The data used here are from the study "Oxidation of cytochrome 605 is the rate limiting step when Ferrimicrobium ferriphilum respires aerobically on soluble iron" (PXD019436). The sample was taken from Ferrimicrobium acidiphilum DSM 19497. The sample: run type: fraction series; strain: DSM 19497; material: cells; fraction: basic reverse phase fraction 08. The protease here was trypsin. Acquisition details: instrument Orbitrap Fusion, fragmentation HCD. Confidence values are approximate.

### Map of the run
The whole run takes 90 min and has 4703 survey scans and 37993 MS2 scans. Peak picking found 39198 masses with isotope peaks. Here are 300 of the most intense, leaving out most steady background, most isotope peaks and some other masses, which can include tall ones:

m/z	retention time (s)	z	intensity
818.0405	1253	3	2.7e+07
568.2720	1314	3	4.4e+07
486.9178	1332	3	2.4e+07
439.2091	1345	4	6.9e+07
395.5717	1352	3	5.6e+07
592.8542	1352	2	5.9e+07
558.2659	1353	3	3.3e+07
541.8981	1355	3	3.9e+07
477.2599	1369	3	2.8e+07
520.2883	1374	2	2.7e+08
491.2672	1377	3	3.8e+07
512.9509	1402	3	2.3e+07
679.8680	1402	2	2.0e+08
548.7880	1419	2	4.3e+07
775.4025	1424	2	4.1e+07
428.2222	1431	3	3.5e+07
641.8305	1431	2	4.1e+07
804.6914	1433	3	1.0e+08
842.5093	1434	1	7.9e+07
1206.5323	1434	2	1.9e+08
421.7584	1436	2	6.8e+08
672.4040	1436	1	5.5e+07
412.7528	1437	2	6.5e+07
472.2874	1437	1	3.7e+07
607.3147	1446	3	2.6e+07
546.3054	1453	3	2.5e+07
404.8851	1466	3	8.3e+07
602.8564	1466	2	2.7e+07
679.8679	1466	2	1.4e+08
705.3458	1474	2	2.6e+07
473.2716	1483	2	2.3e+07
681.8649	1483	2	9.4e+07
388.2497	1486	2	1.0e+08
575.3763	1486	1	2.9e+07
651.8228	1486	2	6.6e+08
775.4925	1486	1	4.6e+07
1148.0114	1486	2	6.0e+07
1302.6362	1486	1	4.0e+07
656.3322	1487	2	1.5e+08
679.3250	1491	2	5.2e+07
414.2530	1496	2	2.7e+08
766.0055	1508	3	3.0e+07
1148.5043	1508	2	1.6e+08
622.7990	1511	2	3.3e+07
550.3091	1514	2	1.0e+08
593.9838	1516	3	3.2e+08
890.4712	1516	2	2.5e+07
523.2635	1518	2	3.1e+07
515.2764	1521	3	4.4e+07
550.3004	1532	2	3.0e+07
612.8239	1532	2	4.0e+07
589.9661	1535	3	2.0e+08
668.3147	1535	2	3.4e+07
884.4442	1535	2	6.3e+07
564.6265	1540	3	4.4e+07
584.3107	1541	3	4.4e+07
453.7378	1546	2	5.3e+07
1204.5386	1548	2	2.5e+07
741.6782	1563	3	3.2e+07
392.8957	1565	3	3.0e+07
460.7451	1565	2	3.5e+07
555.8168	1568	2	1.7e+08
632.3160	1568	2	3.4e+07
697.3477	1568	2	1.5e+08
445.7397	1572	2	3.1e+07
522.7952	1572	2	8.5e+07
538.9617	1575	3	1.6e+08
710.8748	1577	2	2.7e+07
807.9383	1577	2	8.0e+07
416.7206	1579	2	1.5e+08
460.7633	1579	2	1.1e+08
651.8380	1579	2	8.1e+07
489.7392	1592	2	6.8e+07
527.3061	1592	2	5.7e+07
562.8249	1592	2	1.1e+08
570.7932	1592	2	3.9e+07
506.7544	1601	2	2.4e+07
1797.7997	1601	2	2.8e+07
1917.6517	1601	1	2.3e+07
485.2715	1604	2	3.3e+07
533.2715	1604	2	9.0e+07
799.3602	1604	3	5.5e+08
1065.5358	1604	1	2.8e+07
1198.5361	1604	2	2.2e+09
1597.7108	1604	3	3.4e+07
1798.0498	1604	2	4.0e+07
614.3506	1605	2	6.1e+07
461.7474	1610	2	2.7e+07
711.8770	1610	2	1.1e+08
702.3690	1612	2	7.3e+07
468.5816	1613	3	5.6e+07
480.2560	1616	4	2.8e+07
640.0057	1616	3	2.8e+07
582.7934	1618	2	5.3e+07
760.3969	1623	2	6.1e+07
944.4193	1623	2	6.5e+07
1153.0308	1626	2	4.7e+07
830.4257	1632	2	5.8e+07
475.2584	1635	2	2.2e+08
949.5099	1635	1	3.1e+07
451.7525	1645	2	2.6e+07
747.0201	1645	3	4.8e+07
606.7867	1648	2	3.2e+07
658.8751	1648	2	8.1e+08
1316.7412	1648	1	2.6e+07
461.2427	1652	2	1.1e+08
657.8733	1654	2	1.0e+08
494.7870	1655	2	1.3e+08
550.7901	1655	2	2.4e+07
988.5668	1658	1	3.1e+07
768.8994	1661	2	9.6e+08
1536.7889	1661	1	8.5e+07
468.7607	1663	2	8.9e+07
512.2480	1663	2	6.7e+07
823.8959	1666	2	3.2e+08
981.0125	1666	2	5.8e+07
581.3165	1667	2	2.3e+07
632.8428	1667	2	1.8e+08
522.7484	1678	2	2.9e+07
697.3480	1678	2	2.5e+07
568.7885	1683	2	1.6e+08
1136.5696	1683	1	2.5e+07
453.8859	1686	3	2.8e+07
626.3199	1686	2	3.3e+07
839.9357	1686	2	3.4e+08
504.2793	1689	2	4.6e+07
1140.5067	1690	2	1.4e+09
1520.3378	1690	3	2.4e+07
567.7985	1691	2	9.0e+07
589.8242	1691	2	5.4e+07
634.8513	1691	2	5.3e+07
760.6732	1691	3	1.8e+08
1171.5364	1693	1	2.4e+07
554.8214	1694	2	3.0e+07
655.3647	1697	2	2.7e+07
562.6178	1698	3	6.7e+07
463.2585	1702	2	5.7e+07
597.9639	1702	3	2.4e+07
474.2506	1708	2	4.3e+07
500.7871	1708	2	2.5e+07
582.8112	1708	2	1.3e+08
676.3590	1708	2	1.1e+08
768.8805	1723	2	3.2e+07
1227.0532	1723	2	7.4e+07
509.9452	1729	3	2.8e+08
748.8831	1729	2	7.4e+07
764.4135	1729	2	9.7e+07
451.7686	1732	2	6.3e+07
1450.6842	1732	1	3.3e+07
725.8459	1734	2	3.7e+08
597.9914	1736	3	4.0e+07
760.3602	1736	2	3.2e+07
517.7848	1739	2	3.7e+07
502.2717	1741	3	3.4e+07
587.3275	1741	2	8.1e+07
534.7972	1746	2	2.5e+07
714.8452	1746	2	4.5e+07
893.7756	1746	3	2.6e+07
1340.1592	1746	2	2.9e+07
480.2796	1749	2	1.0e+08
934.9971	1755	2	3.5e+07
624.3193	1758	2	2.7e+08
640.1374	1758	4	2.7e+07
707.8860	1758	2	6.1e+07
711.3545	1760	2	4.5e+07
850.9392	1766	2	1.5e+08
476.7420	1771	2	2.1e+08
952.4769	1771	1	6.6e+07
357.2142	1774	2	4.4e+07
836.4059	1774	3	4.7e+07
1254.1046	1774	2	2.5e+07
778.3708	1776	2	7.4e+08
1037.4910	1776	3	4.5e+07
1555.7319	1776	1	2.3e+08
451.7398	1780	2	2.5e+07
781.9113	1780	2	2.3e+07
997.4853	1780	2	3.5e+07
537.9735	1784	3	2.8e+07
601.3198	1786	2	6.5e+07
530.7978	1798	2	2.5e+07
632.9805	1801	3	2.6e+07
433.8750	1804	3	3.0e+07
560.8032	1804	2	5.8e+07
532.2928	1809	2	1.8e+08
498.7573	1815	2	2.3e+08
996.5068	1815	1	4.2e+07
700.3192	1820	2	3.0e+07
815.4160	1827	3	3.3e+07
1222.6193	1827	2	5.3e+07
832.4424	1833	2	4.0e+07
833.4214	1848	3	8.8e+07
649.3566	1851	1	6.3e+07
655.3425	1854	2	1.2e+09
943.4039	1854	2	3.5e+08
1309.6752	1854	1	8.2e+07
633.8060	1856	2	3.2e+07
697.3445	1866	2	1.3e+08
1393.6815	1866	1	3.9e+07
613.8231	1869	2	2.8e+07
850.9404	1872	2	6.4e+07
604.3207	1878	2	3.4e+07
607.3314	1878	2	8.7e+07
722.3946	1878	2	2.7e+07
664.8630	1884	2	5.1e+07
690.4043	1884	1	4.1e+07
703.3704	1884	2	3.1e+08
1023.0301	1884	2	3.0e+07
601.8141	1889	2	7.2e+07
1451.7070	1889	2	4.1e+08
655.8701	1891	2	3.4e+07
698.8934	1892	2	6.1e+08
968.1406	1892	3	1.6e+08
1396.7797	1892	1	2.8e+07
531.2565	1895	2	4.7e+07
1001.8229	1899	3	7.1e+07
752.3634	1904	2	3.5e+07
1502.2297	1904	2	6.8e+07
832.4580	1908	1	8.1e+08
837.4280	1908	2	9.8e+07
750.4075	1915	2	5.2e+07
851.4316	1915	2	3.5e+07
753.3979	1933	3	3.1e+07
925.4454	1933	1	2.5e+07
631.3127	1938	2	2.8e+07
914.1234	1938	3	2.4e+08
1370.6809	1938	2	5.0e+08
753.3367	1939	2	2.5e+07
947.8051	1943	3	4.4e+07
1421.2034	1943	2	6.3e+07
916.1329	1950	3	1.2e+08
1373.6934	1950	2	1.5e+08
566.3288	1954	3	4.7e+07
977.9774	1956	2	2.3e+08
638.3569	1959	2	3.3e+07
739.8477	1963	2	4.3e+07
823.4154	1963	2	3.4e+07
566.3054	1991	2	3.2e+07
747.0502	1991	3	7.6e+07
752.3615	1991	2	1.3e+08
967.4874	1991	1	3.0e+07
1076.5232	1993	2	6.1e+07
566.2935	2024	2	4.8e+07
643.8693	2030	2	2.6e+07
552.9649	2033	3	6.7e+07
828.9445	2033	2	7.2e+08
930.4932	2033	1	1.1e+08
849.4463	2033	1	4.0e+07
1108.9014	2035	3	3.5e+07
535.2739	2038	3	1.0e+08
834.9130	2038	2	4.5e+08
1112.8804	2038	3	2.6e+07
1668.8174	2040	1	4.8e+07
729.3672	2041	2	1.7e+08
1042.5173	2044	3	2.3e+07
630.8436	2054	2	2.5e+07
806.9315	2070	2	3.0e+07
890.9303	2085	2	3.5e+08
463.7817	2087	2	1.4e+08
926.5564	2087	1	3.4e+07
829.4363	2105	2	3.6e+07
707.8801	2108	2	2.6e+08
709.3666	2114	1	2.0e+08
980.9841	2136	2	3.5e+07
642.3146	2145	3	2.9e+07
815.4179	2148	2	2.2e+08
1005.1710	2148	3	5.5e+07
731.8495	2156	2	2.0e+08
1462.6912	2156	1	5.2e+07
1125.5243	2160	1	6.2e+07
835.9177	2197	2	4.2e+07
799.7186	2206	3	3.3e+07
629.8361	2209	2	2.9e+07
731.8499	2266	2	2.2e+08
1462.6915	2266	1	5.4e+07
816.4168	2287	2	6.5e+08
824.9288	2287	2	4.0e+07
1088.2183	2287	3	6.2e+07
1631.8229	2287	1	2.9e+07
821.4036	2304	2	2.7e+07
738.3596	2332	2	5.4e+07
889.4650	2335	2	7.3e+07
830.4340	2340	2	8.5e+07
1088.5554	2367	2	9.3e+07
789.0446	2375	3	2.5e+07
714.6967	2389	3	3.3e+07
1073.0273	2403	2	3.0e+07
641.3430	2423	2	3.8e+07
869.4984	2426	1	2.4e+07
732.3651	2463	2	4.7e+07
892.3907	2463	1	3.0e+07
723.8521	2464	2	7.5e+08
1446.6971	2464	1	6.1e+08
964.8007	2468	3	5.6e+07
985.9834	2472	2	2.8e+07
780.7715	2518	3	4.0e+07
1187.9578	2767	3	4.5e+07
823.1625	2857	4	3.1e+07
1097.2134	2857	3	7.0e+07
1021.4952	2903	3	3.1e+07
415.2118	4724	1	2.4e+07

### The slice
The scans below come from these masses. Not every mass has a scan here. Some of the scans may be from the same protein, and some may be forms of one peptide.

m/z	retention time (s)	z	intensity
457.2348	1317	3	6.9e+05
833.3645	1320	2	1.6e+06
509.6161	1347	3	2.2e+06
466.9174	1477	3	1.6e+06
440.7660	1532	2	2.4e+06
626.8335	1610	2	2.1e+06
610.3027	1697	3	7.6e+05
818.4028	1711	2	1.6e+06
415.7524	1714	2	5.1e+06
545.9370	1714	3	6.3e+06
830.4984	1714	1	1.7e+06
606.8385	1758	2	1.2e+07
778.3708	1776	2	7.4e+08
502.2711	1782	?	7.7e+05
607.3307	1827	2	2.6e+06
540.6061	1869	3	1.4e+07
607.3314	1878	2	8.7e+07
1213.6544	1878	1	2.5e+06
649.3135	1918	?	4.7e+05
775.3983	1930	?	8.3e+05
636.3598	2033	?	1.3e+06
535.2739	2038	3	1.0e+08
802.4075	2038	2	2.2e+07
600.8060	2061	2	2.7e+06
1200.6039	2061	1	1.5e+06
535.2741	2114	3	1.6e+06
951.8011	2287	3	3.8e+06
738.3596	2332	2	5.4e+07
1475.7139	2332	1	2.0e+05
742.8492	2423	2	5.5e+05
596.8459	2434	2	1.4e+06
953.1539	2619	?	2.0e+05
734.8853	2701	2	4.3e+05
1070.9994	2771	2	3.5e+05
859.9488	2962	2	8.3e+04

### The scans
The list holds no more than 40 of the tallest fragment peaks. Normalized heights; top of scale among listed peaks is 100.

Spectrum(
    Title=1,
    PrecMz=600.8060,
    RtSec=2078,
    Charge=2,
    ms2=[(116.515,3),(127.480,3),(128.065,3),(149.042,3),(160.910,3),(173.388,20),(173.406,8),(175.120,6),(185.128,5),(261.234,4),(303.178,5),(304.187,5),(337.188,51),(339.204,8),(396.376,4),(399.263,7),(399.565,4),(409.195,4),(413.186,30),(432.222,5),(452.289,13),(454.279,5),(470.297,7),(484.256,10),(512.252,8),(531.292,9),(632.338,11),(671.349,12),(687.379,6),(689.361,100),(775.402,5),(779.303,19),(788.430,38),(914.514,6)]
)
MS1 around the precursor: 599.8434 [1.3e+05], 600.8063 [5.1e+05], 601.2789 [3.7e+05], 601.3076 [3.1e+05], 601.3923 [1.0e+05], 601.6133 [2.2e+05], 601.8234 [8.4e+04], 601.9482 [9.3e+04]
Best hit: [-17.0265]-QLGMVGTVEQR 99%
From: Transcriptional regulator YqjI (yqjI, A0A0D8FT50)
Assignments: y1 = 175.12 | y2 = 303.18 | b4 = 413.19 | y3 = 432.22 | b5 = 512.25 | y4 = 531.29 | y5 = 632.34 | y6-H2O = 671.35 | y6 = 689.36 | y7 = 788.43

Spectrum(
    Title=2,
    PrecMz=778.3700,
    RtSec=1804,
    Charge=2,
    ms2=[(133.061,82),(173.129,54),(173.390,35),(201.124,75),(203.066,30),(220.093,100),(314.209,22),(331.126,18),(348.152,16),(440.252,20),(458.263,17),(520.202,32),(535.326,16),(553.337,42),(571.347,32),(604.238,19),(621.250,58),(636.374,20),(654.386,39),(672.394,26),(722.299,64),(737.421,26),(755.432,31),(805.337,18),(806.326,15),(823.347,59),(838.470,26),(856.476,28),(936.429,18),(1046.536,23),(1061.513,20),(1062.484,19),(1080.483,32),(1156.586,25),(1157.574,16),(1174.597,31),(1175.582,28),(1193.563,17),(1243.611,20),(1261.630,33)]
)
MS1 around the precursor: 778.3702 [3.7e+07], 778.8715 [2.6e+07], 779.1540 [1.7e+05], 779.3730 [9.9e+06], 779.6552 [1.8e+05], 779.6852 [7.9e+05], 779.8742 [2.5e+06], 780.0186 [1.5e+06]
Best hit: not identified

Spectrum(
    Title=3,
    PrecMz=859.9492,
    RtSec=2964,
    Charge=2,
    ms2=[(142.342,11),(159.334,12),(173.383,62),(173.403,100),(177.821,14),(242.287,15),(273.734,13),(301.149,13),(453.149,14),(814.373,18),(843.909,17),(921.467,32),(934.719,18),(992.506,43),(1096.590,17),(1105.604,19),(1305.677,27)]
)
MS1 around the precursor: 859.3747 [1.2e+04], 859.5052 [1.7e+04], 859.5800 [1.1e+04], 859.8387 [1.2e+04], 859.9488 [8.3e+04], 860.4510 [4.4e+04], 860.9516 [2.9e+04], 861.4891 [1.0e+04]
Best hit: SNVIEALAWLSM[+15.9949]AAAR 90%
From: Chromosome partition protein Smc (smc4, A0A0D8FQF5)
Assignments: b3 = 301.15 | y8 = 921.47 | y9 = 992.51 | y10 = 1105.60 | y12 = 1305.68

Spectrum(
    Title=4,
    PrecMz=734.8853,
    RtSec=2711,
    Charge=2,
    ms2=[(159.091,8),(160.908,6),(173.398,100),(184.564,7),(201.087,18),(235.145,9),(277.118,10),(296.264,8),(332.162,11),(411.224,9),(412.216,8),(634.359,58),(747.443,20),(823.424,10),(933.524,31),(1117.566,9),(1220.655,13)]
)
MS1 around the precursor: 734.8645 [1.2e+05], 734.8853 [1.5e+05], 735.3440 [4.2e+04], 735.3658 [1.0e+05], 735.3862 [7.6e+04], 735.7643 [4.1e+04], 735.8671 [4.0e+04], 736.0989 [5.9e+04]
Best hit: FTTWWIPGVSFK 90%
From: Uncharacterized protein (FEAC_26860, A0A0D8FRK7)
Assignments: imm W = 159.09 | b3-H2O = 332.16 | y6 = 634.36 | y7 = 747.44 | y8 = 933.52 | y10 = 1220.66

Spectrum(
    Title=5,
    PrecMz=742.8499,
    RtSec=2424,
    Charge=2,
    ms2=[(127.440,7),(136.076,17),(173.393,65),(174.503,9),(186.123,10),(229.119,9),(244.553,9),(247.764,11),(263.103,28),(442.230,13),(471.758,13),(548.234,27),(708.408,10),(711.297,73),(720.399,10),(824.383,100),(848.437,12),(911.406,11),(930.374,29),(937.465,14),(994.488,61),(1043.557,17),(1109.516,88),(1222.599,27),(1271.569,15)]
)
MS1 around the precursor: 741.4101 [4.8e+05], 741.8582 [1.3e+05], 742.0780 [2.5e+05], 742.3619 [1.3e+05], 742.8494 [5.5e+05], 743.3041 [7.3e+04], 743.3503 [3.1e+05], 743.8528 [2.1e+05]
Best hit: FDIDGLLYDEER 99%
From: Acyl-CoA dehydrogenase (mmgC4, A0A0D8FS98)
Assignments: imm Y = 136.08 | DI internal = 229.12 | b2 = 263.10 | b5 = 548.23 | y5 = 711.30 | y6 = 824.38 | b8 = 937.47 | y8 = 994.49 | y9 = 1109.52 | y10 = 1222.60

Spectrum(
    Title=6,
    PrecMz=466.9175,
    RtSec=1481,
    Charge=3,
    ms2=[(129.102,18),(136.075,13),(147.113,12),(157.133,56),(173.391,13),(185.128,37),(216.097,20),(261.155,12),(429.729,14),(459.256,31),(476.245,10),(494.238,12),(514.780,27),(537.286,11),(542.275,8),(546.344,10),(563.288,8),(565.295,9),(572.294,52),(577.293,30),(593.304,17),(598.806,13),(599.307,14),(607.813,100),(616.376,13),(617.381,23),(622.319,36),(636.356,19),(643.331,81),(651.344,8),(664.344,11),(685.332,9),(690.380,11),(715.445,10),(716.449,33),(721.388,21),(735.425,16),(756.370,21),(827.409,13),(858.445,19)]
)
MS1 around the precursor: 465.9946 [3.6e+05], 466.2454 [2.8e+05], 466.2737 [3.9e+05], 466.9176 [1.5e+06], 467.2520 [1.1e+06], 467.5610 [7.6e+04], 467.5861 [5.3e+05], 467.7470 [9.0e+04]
Best hit: LAAN[+0.9840]GLHVYPTNK 99%
From: Putative 2-aminoethylphosphonate-binding periplasmic protein (phnS, A0A0D8FUI5)
Assignments: y1-H2O = 129.10 | imm Y = 136.08 | y1 = 147.11 | a2 = 157.13 | b2 = 185.13 | TN internal = 216.10 | y2 = 261.16 | y7++ = 429.73 | y4 = 459.26 | y9++ = 514.78 | y10-H2O++ = 563.29 | y10++ = 572.29 | y11-H2O++ = 598.81 | y11-H2O++ isotope = 599.31 | y11++ = 607.81 | y5 = 622.32 | y12++ = 643.33 | y6 = 721.39 | y7 = 858.45

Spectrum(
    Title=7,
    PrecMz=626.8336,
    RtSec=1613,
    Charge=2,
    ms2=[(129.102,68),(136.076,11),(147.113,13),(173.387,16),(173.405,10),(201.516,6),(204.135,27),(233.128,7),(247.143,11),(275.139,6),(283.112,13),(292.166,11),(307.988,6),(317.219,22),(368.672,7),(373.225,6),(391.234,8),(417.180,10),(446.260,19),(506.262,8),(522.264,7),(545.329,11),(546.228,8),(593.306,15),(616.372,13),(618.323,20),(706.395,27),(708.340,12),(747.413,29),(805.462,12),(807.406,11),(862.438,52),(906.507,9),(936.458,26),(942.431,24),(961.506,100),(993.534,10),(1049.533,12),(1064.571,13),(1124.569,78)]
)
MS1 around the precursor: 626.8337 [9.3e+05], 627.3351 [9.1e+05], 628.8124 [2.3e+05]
Best hit: KYVDMAVELGK 99%
From: Acyl-CoA dehydrogenase (mmgC4, A0A0D8FS98)
Assignments: y1-H2O = 129.10 | imm Y = 136.08 | y1 = 147.11 | y2 = 204.14 | b2-NH3 = 275.14 | b2 = 292.17 | y3 = 317.22 | b3-H2O = 373.23 | b3 = 391.23 | VDMA internal = 417.18 | y4 = 446.26 | b4 = 506.26 | y5 = 545.33 | y6 = 616.37 | precursor-NH3++ = 618.32 | b6 = 708.34 | y7 = 747.41 | b7 = 807.41 | y8 = 862.44 | b8 = 936.46 | y9 = 961.51 | b9 = 1049.53 | y10 = 1124.57

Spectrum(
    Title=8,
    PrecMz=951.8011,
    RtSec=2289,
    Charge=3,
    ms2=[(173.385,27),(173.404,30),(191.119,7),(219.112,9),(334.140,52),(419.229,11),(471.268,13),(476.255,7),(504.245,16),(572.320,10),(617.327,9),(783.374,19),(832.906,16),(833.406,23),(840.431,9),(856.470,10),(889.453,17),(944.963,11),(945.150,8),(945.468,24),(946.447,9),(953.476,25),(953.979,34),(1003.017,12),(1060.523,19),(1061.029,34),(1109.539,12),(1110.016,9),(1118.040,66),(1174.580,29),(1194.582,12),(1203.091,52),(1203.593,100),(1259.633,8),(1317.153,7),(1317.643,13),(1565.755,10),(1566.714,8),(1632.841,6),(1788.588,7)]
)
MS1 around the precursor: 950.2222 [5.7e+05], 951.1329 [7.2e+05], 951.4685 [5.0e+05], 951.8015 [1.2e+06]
Best hit: FADLGIDDVQIVDDDLNHGQVTPQAR selected as M+2 99%
From: Chromosome partition protein Smc (smc4, A0A0D8FQF5)
Assignments: a2 = 191.12 | b2 = 219.11 | b3 = 334.14 | y4 = 471.27 | a5 = 476.26 | b5 = 504.25 | y5 = 572.32 | b6 = 617.33 | y14++ = 783.37 | y15++ = 832.91 | y15++ isotope = 833.41 | y8 = 856.47 | y16++ = 889.45 | y17-NH3++ = 944.96 | precursor-NH3+++ = 945.47 | b9 = 946.45 | y17++ = 953.48 | y17++ isotope = 953.98 | y18++ = 1003.02 | y19++ = 1060.52 | y19++ isotope = 1061.03 | y20-NH3++ = 1109.54 | y20++ = 1118.04 | y21++ = 1174.58 | y22-NH3++ = 1194.58 | y22++ = 1203.09 | y22++ isotope = 1203.59 | y23++ = 1259.63 | y24++ = 1317.15 | y12-H2O = 1317.64 | y14 = 1565.76

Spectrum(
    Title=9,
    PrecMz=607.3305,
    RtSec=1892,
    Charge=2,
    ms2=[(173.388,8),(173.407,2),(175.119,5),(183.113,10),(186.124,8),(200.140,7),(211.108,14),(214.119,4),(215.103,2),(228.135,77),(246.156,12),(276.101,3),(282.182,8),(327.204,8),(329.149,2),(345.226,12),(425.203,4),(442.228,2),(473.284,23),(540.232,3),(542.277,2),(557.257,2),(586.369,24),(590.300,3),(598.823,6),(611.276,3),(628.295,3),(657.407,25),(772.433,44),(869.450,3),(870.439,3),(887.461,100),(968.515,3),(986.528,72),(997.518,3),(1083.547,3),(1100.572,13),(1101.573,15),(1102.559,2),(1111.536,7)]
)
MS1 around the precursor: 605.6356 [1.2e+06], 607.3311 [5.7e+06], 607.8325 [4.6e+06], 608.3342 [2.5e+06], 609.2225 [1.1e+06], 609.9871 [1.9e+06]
Best hit: LNVDN[+0.9840]ALQVAR 99%
From: Thioredoxin (trxA2, A0A0D8FT52)
Assignments: y1 = 175.12 | NV-CO internal = 186.12 | a2 = 200.14 | b2-NH3 = 211.11 | NV internal = 214.12 | VD internal = 215.10 | b2 = 228.14 | y2 = 246.16 | b3 = 327.20 | NVD internal = 329.15 | y3 = 345.23 | b4-NH3 = 425.20 | b4 = 442.23 | y4 = 473.28 | b5-NH3 = 540.23 | y10-NH3++ = 542.28 | b5 = 557.26 | y5 = 586.37 | precursor-NH3++ = 598.82 | b6 = 628.30 | y6 = 657.41 | y7 = 772.43 | y8-NH3 = 870.44 | y8 = 887.46 | b9 = 968.52 | y9 = 986.53 | y10-NH3 = 1083.55 | y10 = 1100.57 | y10 isotope = 1101.57

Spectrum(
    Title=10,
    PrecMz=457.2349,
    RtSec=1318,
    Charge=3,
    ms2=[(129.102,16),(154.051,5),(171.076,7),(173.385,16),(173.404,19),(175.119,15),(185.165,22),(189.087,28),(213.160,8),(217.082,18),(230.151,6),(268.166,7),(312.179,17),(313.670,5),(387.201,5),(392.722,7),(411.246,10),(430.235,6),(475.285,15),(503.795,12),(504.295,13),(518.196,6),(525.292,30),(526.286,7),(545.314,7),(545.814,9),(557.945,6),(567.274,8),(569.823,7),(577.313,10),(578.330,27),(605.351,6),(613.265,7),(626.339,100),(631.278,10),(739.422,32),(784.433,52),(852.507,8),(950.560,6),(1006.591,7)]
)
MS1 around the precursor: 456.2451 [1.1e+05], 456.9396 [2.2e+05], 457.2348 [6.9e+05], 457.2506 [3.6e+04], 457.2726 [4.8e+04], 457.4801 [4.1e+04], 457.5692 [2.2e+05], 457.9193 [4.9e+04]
Best hit: SEM[+15.9949]GPLITNVHR 99%
From: methylmalonate-semialdehyde dehydrogenase (CoA acylating) (bauC, A0A0D8FXH6)
Assignments: y1 = 175.12 | a2 = 189.09 | b2 = 217.08 | GPL internal = 268.17 | y2 = 312.18 | y5++ = 313.67 | y3 = 411.25 | y8++ = 475.29 | y9++ = 503.80 | y9++ isotope = 504.30 | b5 = 518.20 | y4 = 525.29 | y10-CH4SO++ = 545.31 | y10-CH4SO++ isotope = 545.81 | y10++ = 577.31 | b6-H2O = 613.27 | y5 = 626.34 | b6 = 631.28 | y6 = 739.42 | y7 = 852.51 | y9 = 1006.59

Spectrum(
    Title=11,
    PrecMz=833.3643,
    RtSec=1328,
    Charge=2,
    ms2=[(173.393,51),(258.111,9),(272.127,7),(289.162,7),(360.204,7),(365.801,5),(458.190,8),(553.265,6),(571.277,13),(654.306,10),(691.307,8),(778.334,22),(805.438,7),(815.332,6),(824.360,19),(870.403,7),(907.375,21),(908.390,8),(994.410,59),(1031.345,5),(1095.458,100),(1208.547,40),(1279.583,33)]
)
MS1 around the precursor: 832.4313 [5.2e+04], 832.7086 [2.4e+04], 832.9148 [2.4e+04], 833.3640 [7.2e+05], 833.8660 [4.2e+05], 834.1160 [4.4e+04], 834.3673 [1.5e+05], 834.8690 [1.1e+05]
Best hit: GEAEALTSESQ[+0.9840]SDAGGR 95%
From: Transcriptional regulator YqjI (yqjI, A0A0D8FT50)
Assignments: b3 = 258.11 | AEA internal = 272.13 | y3 = 289.16 | y4 = 360.20 | b5 = 458.19 | b6-H2O = 553.27 | b6 = 571.28 | b7-H2O = 654.31 | y7 = 691.31 | y8 = 778.33 | precursor-H2O++ = 824.36 | b9-H2O = 870.40 | y9 = 907.38 | y10 = 994.41 | y11 = 1095.46 | y12 = 1208.55 | y13 = 1279.58

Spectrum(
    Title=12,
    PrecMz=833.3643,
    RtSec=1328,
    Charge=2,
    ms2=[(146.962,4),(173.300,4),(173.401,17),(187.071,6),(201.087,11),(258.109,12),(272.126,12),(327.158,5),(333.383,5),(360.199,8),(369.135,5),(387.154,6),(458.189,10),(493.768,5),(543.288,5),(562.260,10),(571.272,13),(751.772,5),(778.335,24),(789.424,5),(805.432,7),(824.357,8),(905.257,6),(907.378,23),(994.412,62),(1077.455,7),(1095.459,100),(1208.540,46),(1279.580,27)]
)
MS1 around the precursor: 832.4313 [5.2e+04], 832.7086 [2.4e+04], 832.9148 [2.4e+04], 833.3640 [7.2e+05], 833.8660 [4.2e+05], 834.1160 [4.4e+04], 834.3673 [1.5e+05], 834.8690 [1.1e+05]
The same precursor as scan 11 and at about the same time. Shared peaks include scan 11's b6, y4, y8, y9, y10, y11, y12 and y13.
Best hit: GEAEALTSESQ[+0.9840]SDAGGR 95%
From: Transcriptional regulator YqjI (yqjI, A0A0D8FT50)
Assignments: b2 = 187.07 | EA internal = 201.09 | b3 = 258.11 | AEA internal = 272.13 | y4 = 360.20 | b4 = 387.15 | b5 = 458.19 | y6 = 562.26 | b6 = 571.27 | y8 = 778.34 | precursor-H2O++ = 824.36 | y9 = 907.38 | y10 = 994.41 | y11-H2O = 1077.46 | y11 = 1095.46 | y12 = 1208.54 | y13 = 1279.58

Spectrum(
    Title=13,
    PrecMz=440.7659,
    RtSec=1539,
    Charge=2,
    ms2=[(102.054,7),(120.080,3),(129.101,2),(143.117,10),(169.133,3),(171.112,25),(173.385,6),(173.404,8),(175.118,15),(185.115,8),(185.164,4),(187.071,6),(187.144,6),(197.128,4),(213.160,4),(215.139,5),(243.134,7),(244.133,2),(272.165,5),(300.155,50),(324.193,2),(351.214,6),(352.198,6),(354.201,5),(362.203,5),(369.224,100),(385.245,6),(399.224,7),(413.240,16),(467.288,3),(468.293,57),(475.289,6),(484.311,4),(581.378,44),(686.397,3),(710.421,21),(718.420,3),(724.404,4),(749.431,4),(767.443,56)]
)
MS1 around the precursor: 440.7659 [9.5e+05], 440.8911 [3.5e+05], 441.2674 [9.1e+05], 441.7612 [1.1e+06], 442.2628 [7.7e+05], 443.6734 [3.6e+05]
Best hit: LGELVPPR 99%
From: D-glycero-alpha-D-manno-heptose 1-phosphate guanylyltransferase (hddC1, A0A0D8FY61)
Assignments: imm E = 102.05 | a2 = 143.12 | VP-CO internal = 169.13 | b2 = 171.11 | y1 = 175.12 | LV-CO internal = 185.16 | GE internal = 187.07 | VP internal = 197.13 | LV internal = 213.16 | EL-CO internal = 215.14 | EL internal = 243.13 | b3 = 300.16 | y3-H2O = 351.21 | y3-NH3 = 352.20 | y3 = 369.22 | a4 = 385.25 | GELV internal = 399.22 | b4 = 413.24 | y4 = 468.29 | y5 = 581.38 | y6 = 710.42 | y7-H2O = 749.43 | y7 = 767.44

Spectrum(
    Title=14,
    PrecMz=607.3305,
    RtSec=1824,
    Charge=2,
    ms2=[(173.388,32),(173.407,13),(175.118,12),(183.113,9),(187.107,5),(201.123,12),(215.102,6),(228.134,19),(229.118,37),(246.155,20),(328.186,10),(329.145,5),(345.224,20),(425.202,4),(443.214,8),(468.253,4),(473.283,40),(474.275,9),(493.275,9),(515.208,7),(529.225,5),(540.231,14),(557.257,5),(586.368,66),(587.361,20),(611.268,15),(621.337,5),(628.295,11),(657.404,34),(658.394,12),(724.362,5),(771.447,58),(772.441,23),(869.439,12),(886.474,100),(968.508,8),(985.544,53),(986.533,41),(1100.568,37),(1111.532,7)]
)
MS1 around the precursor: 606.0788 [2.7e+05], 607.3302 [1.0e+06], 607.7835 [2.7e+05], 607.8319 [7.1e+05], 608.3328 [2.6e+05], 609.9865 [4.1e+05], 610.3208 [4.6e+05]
Same precursor as scan 9. A modification may sit on another residue here, which would move the fragments between the two sites. Shared peaks include that scan's b9, y1, y2, y3, y4, y5, y6 and y10.
Best hit: LN[+0.9840]VDNALQVAR 99%
From: Thioredoxin (trxA2, A0A0D8FT52)
Assignments: y1 = 175.12 | N[+0.9840]V-CO internal = 187.11 | a2 = 201.12 | N[+0.9840]V internal = 215.10 | QV internal = 228.13 | b2 = 229.12 | y2 = 246.16 | b3 = 328.19 | VDN internal = 329.15 | y3 = 345.22 | b4-H2O = 425.20 | b4 = 443.21 | y4 = 473.28 | y9++ = 493.28 | b5-NH3 = 540.23 | b5 = 557.26 | y5 = 586.37 | b6-NH3 = 611.27 | b6 = 628.30 | y6 = 657.40 | y7 = 771.45 | b8 = 869.44 | y8 = 886.47 | b9 = 968.51 | y9 = 985.54 | y10 = 1100.57

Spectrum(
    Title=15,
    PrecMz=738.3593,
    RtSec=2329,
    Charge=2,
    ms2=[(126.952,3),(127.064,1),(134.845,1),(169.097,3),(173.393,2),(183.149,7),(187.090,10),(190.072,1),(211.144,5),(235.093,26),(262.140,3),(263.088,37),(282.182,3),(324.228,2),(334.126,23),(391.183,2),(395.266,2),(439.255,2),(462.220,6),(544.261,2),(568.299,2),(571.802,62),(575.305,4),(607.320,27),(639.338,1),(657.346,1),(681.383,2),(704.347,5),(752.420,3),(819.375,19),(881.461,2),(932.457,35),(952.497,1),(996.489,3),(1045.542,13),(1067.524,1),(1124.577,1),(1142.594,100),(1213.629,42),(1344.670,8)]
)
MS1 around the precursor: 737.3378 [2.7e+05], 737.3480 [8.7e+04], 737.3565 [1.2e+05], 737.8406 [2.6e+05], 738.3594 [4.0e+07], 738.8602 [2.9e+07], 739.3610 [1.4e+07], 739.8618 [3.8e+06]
Best hit: MMAPILDEIAEDK 99%
From: Thioredoxin (trxA2, A0A0D8FT52)
Assignments: AP internal = 169.10 | PI-CO internal = 183.15 | PI internal = 211.14 | a2 = 235.09 | y2 = 262.14 | b2 = 263.09 | API internal = 282.18 | PIL internal = 324.23 | b3 = 334.13 | y3 = 391.18 | APIL internal = 395.27 | PILD internal = 439.26 | y4 = 462.22 | b5 = 544.26 | PILDE internal = 568.30 | y10++ = 571.80 | y5 = 575.31 | y11++ = 607.32 | b6-H2O = 639.34 | b6 = 657.35 | PILDEI internal = 681.38 | y6 = 704.35 | y7 = 819.38 | y8 = 932.46 | b9-H2O = 996.49 | y9 = 1045.54 | b10-H2O = 1067.52 | y10-H2O = 1124.58 | y10 = 1142.59 | y11 = 1213.63 | y12 = 1344.67

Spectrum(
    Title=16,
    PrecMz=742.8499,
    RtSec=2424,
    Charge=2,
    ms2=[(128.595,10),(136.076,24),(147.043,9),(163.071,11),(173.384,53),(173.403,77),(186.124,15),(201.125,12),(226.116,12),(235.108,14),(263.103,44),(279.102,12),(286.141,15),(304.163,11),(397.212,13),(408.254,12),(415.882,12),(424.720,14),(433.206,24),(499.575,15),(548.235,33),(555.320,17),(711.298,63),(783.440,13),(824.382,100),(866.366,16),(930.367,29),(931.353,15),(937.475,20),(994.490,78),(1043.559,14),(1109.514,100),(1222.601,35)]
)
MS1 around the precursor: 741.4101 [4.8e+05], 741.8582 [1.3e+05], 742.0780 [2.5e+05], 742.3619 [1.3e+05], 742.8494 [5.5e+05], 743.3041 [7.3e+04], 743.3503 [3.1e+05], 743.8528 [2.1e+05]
Same precursor as scan 5 and at about the same time. Recurring here: that scan's b2, b5, b8, y5, y6, y8, y9 and y10.
Best hit: FDIDGLLYDEER 99%
From: Acyl-CoA dehydrogenase (mmgC4, A0A0D8FS98)
Assignments: imm Y = 136.08 | a2 = 235.11 | b2 = 263.10 | IDG internal = 286.14 | y2 = 304.16 | y3 = 433.21 | b5 = 548.24 | y5 = 711.30 | y6 = 824.38 | b8 = 937.48 | y8 = 994.49 | y9 = 1109.51 | y10 = 1222.60

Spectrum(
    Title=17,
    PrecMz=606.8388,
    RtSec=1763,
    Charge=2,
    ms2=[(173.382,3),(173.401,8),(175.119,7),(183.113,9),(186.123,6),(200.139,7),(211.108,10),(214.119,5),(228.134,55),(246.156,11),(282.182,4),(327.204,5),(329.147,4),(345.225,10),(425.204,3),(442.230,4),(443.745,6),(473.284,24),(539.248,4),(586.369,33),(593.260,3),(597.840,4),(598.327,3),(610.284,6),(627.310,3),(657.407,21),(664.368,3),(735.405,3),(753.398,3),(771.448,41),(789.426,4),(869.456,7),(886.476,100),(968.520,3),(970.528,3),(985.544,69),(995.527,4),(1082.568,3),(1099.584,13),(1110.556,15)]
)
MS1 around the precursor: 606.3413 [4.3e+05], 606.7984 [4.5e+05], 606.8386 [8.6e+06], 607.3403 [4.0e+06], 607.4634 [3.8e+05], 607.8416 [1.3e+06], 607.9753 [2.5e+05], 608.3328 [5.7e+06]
Compared with scan 9, the neutral mass is about 0.98 Da lighter. Recurring here: that scan's b3, b4, y1, y2, y3, y4, y5 and y6. Shifted by that mass: that scan's b6 to 627.31, y7 to 771.45, y8 to 886.48, y9 to 985.54, y10 to 1099.58.
Best hit: LNVDNALQVAR 99%
From: Thioredoxin (trxA2, A0A0D8FT52)
Assignments: y1 = 175.12 | NV-CO internal = 186.12 | a2 = 200.14 | b2-NH3 = 211.11 | NV internal = 214.12 | b2 = 228.13 | y2 = 246.16 | b3 = 327.20 | NVD internal = 329.15 | y3 = 345.23 | b4-NH3 = 425.20 | b4 = 442.23 | y8++ = 443.75 | y4 = 473.28 | b5-NH3 = 539.25 | y5 = 586.37 | precursor-H2O++ = 597.84 | precursor-NH3++ = 598.33 | b6-NH3 = 610.28 | b6 = 627.31 | y6 = 657.41 | y7 = 771.45 | y8-NH3 = 869.46 | y8 = 886.48 | y9-NH3 = 968.52 | y9 = 985.54 | y10-NH3 = 1082.57 | y10 = 1099.58

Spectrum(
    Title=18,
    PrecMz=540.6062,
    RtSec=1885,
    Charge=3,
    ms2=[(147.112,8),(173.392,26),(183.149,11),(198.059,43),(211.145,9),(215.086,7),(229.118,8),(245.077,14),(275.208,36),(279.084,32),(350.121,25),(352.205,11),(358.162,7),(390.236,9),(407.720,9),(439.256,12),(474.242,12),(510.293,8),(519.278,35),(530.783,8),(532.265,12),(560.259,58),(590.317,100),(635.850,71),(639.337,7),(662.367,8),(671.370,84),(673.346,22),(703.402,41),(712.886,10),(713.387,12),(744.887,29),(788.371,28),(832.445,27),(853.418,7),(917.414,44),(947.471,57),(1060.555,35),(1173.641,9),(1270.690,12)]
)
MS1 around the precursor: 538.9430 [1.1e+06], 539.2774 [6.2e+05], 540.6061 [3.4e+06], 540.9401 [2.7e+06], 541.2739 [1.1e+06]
Best hit: MM[+15.9949]APILDEIAEDKK 80%; or M[+15.9949]MAPILDEIAEDKK 15%
These differ only in where the modification sits.
From: Thioredoxin (trxA2, A0A0D8FT52)
Assignments, taking the likeliest candidate: y1 = 147.11 | PI-CO internal = 183.15 | PI internal = 211.15 | b2-CH4SO = 215.09 | LD internal = 229.12 | DE internal = 245.08 | y2 = 275.21 | b2 = 279.08 | b3 = 350.12 | y6++ = 352.21 | LDE internal = 358.16 | y3 = 390.24 | y7-H2O++ = 407.72 | PILD internal = 439.26 | y8++ = 474.24 | y4 = 519.28 | y9++ = 530.78 | a5 = 532.27 | b5 = 560.26 | y5 = 590.32 | y11++ = 635.85 | y12-H2O++ = 662.37 | y12++ = 671.37 | b6 = 673.35 | y6 = 703.40 | y13-CH4SO++ = 712.89 | y13-CH4SO++ isotope = 713.39 | y13++ = 744.89 | b7 = 788.37 | y7 = 832.45 | b8-CH4SO = 853.42 | b8 = 917.41 | y8 = 947.47 | y9 = 1060.56 | y10 = 1173.64 | y11 = 1270.69

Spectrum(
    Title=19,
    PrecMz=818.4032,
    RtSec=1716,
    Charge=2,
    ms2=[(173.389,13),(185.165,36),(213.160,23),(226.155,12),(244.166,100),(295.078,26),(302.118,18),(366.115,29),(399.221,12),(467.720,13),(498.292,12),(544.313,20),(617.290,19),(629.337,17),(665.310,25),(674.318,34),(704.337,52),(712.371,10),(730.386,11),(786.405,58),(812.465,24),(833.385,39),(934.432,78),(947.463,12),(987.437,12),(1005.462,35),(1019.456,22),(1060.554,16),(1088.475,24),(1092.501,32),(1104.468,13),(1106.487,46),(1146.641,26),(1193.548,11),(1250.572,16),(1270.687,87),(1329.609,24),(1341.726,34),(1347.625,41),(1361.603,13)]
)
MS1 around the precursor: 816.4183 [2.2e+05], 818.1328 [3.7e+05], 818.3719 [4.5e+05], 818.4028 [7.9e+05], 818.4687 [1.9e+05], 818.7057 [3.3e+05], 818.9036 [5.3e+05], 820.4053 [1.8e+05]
Best hit: M[+15.9949]M[+15.9949]APILDEIAEDKK 90%
From: Thioredoxin (trxA2, A0A0D8FT52)
Assignments: b2 = 295.08 | b3-CH4SO = 302.12 | b3 = 366.12 | precursor-CH4SO++ = 786.41 | y8 = 947.46 | y9 = 1060.55 | y11 = 1270.69 | y12 = 1341.73 | b12 = 1361.60

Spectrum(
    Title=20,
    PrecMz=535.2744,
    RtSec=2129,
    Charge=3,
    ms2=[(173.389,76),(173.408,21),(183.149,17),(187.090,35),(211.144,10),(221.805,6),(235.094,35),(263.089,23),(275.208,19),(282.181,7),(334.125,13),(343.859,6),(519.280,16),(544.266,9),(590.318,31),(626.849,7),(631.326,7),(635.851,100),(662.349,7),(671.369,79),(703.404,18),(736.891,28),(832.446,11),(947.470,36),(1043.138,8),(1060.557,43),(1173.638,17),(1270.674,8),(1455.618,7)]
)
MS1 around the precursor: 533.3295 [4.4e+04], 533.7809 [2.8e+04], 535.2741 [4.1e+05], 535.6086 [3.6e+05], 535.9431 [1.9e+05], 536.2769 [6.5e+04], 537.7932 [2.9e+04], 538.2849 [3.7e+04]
Against scan 19, this peptide measures about 31.99 Da lighter. Shared peaks include that scan's y8 and y9. Shifted by that mass: that scan's b2 to 263.09, b3 to 334.13.
Best hit: MMAPILDEIAEDKK 99%
From: Thioredoxin (trxA2, A0A0D8FT52)
Assignments: PI-CO internal = 183.15 | PI internal = 211.14 | a2 = 235.09 | b2 = 263.09 | y2 = 275.21 | API internal = 282.18 | b3 = 334.13 | y4 = 519.28 | b5 = 544.27 | y5 = 590.32 | y11-H2O++ = 626.85 | y11++ = 635.85 | y12++ = 671.37 | y6 = 703.40 | y13++ = 736.89 | y7 = 832.45 | y8 = 947.47 | y9 = 1060.56 | y10 = 1173.64

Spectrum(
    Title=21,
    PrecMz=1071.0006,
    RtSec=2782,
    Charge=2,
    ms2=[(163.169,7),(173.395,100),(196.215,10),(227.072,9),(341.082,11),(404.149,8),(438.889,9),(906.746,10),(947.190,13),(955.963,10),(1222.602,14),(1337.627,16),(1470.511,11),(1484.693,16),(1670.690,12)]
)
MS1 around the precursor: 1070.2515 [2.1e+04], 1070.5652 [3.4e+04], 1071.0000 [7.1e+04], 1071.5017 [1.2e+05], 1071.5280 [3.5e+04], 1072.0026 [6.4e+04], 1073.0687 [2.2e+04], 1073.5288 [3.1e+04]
Best hit: ETPESLFDIDGLLYDEER 60%
From: Acyl-CoA dehydrogenase (mmgC4, A0A0D8FS98), if the peptide is right
Assignments: y16++ = 955.96 | y10 = 1222.60 | y11 = 1337.63 | y12 = 1484.69

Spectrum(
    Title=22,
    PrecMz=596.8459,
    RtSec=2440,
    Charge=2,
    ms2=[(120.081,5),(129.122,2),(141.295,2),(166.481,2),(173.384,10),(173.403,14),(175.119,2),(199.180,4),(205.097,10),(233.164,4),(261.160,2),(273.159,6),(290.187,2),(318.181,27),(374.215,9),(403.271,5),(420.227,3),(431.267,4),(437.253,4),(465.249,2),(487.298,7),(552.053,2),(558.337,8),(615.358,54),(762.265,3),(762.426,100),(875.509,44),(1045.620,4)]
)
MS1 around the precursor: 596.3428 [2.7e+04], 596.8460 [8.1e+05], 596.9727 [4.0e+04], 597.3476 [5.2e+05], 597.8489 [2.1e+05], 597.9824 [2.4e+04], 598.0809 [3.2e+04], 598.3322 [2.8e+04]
Best hit: FGIIFGALGAAR 99%
From: Acyl-CoA dehydrogenase (mmgC4, A0A0D8FS98)
Assignments: imm F = 120.08 | y1 = 175.12 | b2 = 205.10 | IF-CO internal = 233.16 | IF internal = 261.16 | a3 = 290.19 | b3 = 318.18 | y4 = 374.22 | a4 = 403.27 | b4 = 431.27 | y5 = 487.30 | y6 = 558.34 | y7 = 615.36 | y8 = 762.43 | y9 = 875.51 | y11 = 1045.62

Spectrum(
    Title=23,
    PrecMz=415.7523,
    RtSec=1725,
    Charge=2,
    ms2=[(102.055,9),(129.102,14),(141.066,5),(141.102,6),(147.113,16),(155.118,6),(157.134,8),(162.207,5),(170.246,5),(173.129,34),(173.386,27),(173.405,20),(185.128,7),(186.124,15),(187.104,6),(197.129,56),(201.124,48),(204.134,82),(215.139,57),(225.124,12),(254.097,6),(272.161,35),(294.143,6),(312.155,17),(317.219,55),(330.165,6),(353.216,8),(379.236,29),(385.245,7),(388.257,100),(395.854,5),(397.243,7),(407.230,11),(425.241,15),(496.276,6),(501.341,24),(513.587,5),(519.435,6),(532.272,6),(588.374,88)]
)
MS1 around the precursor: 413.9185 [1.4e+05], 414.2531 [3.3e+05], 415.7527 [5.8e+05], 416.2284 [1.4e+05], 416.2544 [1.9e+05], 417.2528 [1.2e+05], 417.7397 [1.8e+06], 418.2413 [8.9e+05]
Best hit: ELSLALGK 99%
From: Acyl-CoA dehydrogenase (mmgC4, A0A0D8FS98)
Assignments: a1 = 102.06 | y1-H2O = 129.10 | y1 = 147.11 | LA-CO internal = 157.13 | LS-CO internal = 173.13 | LA internal = 185.13 | y2-H2O = 186.12 | LS internal = 201.12 | y2 = 204.13 | a2 = 215.14 | b2-H2O = 225.12 | SLA internal = 272.16 | b3-H2O = 312.16 | y3 = 317.22 | b3 = 330.17 | LSLA internal = 385.25 | y4 = 388.26 | b4-H2O = 425.24 | b5-H2O = 496.28 | y5 = 501.34 | y6 = 588.37

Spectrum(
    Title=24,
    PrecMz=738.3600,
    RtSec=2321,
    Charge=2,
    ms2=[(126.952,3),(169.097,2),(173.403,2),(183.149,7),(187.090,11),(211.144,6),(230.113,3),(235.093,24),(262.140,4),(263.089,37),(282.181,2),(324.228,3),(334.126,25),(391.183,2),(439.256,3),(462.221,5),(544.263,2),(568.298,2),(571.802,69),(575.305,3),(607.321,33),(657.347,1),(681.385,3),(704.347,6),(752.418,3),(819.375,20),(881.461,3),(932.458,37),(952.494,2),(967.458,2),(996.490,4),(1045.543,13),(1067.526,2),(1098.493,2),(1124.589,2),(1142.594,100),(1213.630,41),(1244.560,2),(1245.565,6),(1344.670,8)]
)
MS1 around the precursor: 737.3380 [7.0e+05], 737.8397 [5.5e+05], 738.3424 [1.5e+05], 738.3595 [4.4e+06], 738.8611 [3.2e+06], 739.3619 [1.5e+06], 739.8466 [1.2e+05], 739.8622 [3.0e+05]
Same precursor as scan 15 and at about the same time. Shared peaks include scan 15's y7, y8, y9, y10, y10++, y11, y11++ and y12.
Best hit: MMAPILDEIAEDK 99%
From: Thioredoxin (trxA2, A0A0D8FT52)
Assignments: AP internal = 169.10 | PI-CO internal = 183.15 | PI internal = 211.14 | a2 = 235.09 | y2 = 262.14 | b2 = 263.09 | API internal = 282.18 | PIL internal = 324.23 | b3 = 334.13 | y3 = 391.18 | PILD internal = 439.26 | y4 = 462.22 | b5 = 544.26 | PILDE internal = 568.30 | y10++ = 571.80 | y5 = 575.31 | y11++ = 607.32 | b6 = 657.35 | PILDEI internal = 681.39 | y6 = 704.35 | y7 = 819.38 | y8 = 932.46 | b9-H2O = 996.49 | y9 = 1045.54 | b10-H2O = 1067.53 | y10-H2O = 1124.59 | y10 = 1142.59 | y11 = 1213.63 | y12 = 1344.67

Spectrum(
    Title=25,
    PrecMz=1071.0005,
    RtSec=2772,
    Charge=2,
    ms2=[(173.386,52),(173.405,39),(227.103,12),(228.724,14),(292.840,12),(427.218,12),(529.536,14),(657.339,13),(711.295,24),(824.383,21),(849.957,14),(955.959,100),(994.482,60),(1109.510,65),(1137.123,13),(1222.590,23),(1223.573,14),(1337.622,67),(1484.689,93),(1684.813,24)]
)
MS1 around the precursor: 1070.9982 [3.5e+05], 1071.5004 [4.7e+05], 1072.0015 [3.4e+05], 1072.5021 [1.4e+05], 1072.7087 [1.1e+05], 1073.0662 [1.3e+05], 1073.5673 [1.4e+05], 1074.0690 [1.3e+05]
Relative to scan 5, the neutral mass is about 656.30 Da heavier. The peaks in common include that scan's y5, y6, y8, y9 and y10.
Best hit: ETPESLFDIDGLLYDEER 99%
From: Acyl-CoA dehydrogenase (mmgC4, A0A0D8FS98)
Assignments: PE internal = 227.10 | PESL internal = 427.22 | y5 = 711.30 | y6 = 824.38 | y16++ = 955.96 | y8 = 994.48 | y9 = 1109.51 | y10 = 1222.59 | y11 = 1337.62 | y12 = 1484.69 | y14 = 1684.81

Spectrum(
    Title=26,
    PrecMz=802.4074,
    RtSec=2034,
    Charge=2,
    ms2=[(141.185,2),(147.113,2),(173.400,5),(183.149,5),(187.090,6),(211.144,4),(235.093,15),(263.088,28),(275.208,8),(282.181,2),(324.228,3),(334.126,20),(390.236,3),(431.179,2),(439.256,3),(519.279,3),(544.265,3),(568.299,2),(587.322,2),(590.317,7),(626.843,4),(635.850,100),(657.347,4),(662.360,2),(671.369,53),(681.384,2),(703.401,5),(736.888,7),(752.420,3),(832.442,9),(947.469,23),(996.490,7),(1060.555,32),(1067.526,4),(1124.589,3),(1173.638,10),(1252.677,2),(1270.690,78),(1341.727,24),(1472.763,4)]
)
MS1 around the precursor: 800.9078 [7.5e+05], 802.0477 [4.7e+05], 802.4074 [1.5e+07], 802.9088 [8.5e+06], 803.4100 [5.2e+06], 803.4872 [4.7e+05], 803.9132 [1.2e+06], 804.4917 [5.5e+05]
Same neutral mass as scan 20, at another charge, but 2 min earlier. Shared peaks include scan 20's y6, y7, y8, y9, y10, y11++, y12++ and y13++.
Best hit: MMAPILDEIAEDKK 99%
From: Thioredoxin (trxA2, A0A0D8FT52)
Assignments: y1 = 147.11 | PI-CO internal = 183.15 | PI internal = 211.14 | a2 = 235.09 | b2 = 263.09 | y2 = 275.21 | API internal = 282.18 | PIL internal = 324.23 | b3 = 334.13 | y3 = 390.24 | b4 = 431.18 | PILD internal = 439.26 | y4 = 519.28 | b5 = 544.27 | PILDE internal = 568.30 | y10++ = 587.32 | y5 = 590.32 | y11-H2O++ = 626.84 | y11++ = 635.85 | b6 = 657.35 | y12-H2O++ = 662.36 | y12++ = 671.37 | PILDEI internal = 681.38 | y6 = 703.40 | y13++ = 736.89 | y7 = 832.44 | y8 = 947.47 | b9-H2O = 996.49 | y9 = 1060.56 | b10-H2O = 1067.53 | y10 = 1173.64 | y11-H2O = 1252.68 | y11 = 1270.69 | y12 = 1341.73 | y13 = 1472.76

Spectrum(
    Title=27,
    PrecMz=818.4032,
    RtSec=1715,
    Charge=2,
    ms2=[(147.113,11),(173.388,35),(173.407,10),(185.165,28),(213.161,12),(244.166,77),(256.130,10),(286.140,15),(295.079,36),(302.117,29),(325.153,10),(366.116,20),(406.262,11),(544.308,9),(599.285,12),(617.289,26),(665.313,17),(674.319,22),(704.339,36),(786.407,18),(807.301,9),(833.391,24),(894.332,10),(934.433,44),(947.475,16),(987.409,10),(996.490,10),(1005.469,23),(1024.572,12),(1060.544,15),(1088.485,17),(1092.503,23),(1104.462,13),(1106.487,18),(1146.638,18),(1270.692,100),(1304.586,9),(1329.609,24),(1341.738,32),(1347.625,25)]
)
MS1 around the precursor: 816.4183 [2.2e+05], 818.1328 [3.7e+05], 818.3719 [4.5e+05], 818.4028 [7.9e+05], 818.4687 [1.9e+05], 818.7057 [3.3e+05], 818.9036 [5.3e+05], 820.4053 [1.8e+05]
Same precursor as scan 19 and at about the same time. The peaks in common include scan 19's b2, b3, y8, y9, y11 and y12.
Best hit: M[+15.9949]M[+15.9949]APILDEIAEDKK 90%
From: Thioredoxin (trxA2, A0A0D8FT52)
Assignments: y1 = 147.11 | b2 = 295.08 | b3-CH4SO = 302.12 | b3 = 366.12 | precursor-CH4SO++ = 786.41 | y8 = 947.48 | y9 = 1060.54 | y11 = 1270.69 | y12 = 1341.74

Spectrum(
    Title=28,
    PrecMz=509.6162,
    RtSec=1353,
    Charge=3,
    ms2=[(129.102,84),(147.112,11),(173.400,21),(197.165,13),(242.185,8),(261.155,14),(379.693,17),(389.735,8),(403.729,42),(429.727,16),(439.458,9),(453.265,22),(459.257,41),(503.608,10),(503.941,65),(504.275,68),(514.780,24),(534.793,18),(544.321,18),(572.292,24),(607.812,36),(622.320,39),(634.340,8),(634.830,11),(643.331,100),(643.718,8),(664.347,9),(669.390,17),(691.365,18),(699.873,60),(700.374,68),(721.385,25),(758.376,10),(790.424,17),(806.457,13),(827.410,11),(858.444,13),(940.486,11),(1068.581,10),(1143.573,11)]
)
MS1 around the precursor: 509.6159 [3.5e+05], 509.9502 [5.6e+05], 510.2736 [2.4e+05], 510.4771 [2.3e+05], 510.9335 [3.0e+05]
Against scan 6, the neutral mass is about 128.10 Da heavier. The peaks in common include that scan's y5, y6, y7, y7++, y9++, y10++, y11++ and y12++.
Best hit: KLAAN[+0.9840]GLHVYPTNK 99%
From: Putative 2-aminoethylphosphonate-binding periplasmic protein (phnS, A0A0D8FUI5)
Assignments: y1-H2O = 129.10 | y1 = 147.11 | b2 = 242.19 | y2 = 261.16 | b8++ = 403.73 | y7++ = 429.73 | b9++ = 453.27 | y4 = 459.26 | precursor-H2O+++ = 503.61 | precursor-NH3+++ = 503.94 | precursor-NH3+++ isotope = 504.28 | y9++ = 514.78 | b10++ = 534.79 | y10++ = 572.29 | y11++ = 607.81 | y5 = 622.32 | y12++ = 643.33 | b7 = 669.39 | y13-NH3++ = 691.37 | y13++ = 699.87 | y13++ isotope = 700.37 | y6 = 721.39 | b8 = 806.46 | y7 = 858.44 | b10 = 1068.58 | y10 = 1143.57

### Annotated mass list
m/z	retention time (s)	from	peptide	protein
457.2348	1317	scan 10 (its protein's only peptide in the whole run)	SEM[+15.9949]GPLITNVHR	bauC (rests on one peptide)
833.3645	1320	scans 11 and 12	GEAEALTSESQ[+0.9840]SDAGGR	yqjI
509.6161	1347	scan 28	KLAAN[+0.9840]GLHVYPTNK	phnS
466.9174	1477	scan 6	LAAN[+0.9840]GLHVYPTNK	phnS
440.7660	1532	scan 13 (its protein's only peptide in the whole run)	LGELVPPR	hddC1 (rests on one peptide)
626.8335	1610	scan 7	KYVDMAVELGK	mmgC4
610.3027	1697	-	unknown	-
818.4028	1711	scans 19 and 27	M[+15.9949]M[+15.9949]APILDEIAEDKK	trxA2
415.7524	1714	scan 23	ELSLALGK	mmgC4
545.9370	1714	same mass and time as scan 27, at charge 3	M[+15.9949]M[+15.9949]APILDEIAEDKK	trxA2
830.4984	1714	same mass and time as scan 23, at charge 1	ELSLALGK	mmgC4
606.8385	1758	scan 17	LNVDNALQVAR	trxA2
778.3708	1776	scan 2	unknown	-
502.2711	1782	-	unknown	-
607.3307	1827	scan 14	LN[+0.9840]VDNALQVAR	trxA2
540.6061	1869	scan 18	MM[+15.9949]APILDEIAEDKK (site uncertain)	trxA2
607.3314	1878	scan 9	LNVDN[+0.9840]ALQVAR	trxA2
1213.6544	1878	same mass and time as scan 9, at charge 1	LNVDN[+0.9840]ALQVAR	trxA2
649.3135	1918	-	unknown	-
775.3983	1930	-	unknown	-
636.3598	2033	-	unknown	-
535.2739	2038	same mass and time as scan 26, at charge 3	MMAPILDEIAEDKK	trxA2
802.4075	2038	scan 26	MMAPILDEIAEDKK	trxA2
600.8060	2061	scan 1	[-17.0265]-QLGMVGTVEQR	yqjI
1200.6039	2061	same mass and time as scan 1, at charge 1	[-17.0265]-QLGMVGTVEQR	yqjI
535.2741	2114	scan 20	MMAPILDEIAEDKK	trxA2
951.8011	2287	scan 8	FADLGIDDVQIVDDDLNHGQVTPQAR selected as M+2	smc4
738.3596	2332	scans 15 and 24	MMAPILDEIAEDK	trxA2
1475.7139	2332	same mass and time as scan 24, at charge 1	MMAPILDEIAEDK	trxA2
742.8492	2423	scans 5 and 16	FDIDGLLYDEER	mmgC4
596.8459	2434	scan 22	FGIIFGALGAAR	mmgC4
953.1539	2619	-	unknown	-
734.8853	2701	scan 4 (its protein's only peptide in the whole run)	FTTWWIPGVSFK	Uncharacterized protein (A0A0D8FRK7) (rests on one peptide)
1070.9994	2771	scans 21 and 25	ETPESLFDIDGLLYDEER	mmgC4
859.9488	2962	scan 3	SNVIEALAWLSM[+15.9949]AAAR	smc4

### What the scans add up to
- Scans 1, 11 and 12: 2 peptides of Transcriptional regulator YqjI (yqjI, A0A0D8FT50). These scans cover residues 122-138 and 155-165 of its 192 residues.
- Scans 3 and 8: 2 peptides of Chromosome partition protein Smc (smc4, A0A0D8FQF5). These scans cover residues 36-51 and 228-253 of its 414 residues.
- Scans 5, 7, 16, 22, 23 and 25: 5 peptides of Acyl-CoA dehydrogenase (mmgC4, A0A0D8FS98). These scans cover residues 6-23, 54-61, 251-262 and 291-301 of its 391 residues. Scan 21 may belong here too.
- Scans 6 and 28: 2 peptides of Putative 2-aminoethylphosphonate-binding periplasmic protein (phnS, A0A0D8FUI5). These scans cover residues 209-222 of its 355 residues.
- Scans 9, 14, 15, 17, 18, 19, 20, 24, 26 and 27: 3 peptides of Thioredoxin (trxA2, A0A0D8FT52). These scans cover residues 38-51 and 59-69 of its 110 residues.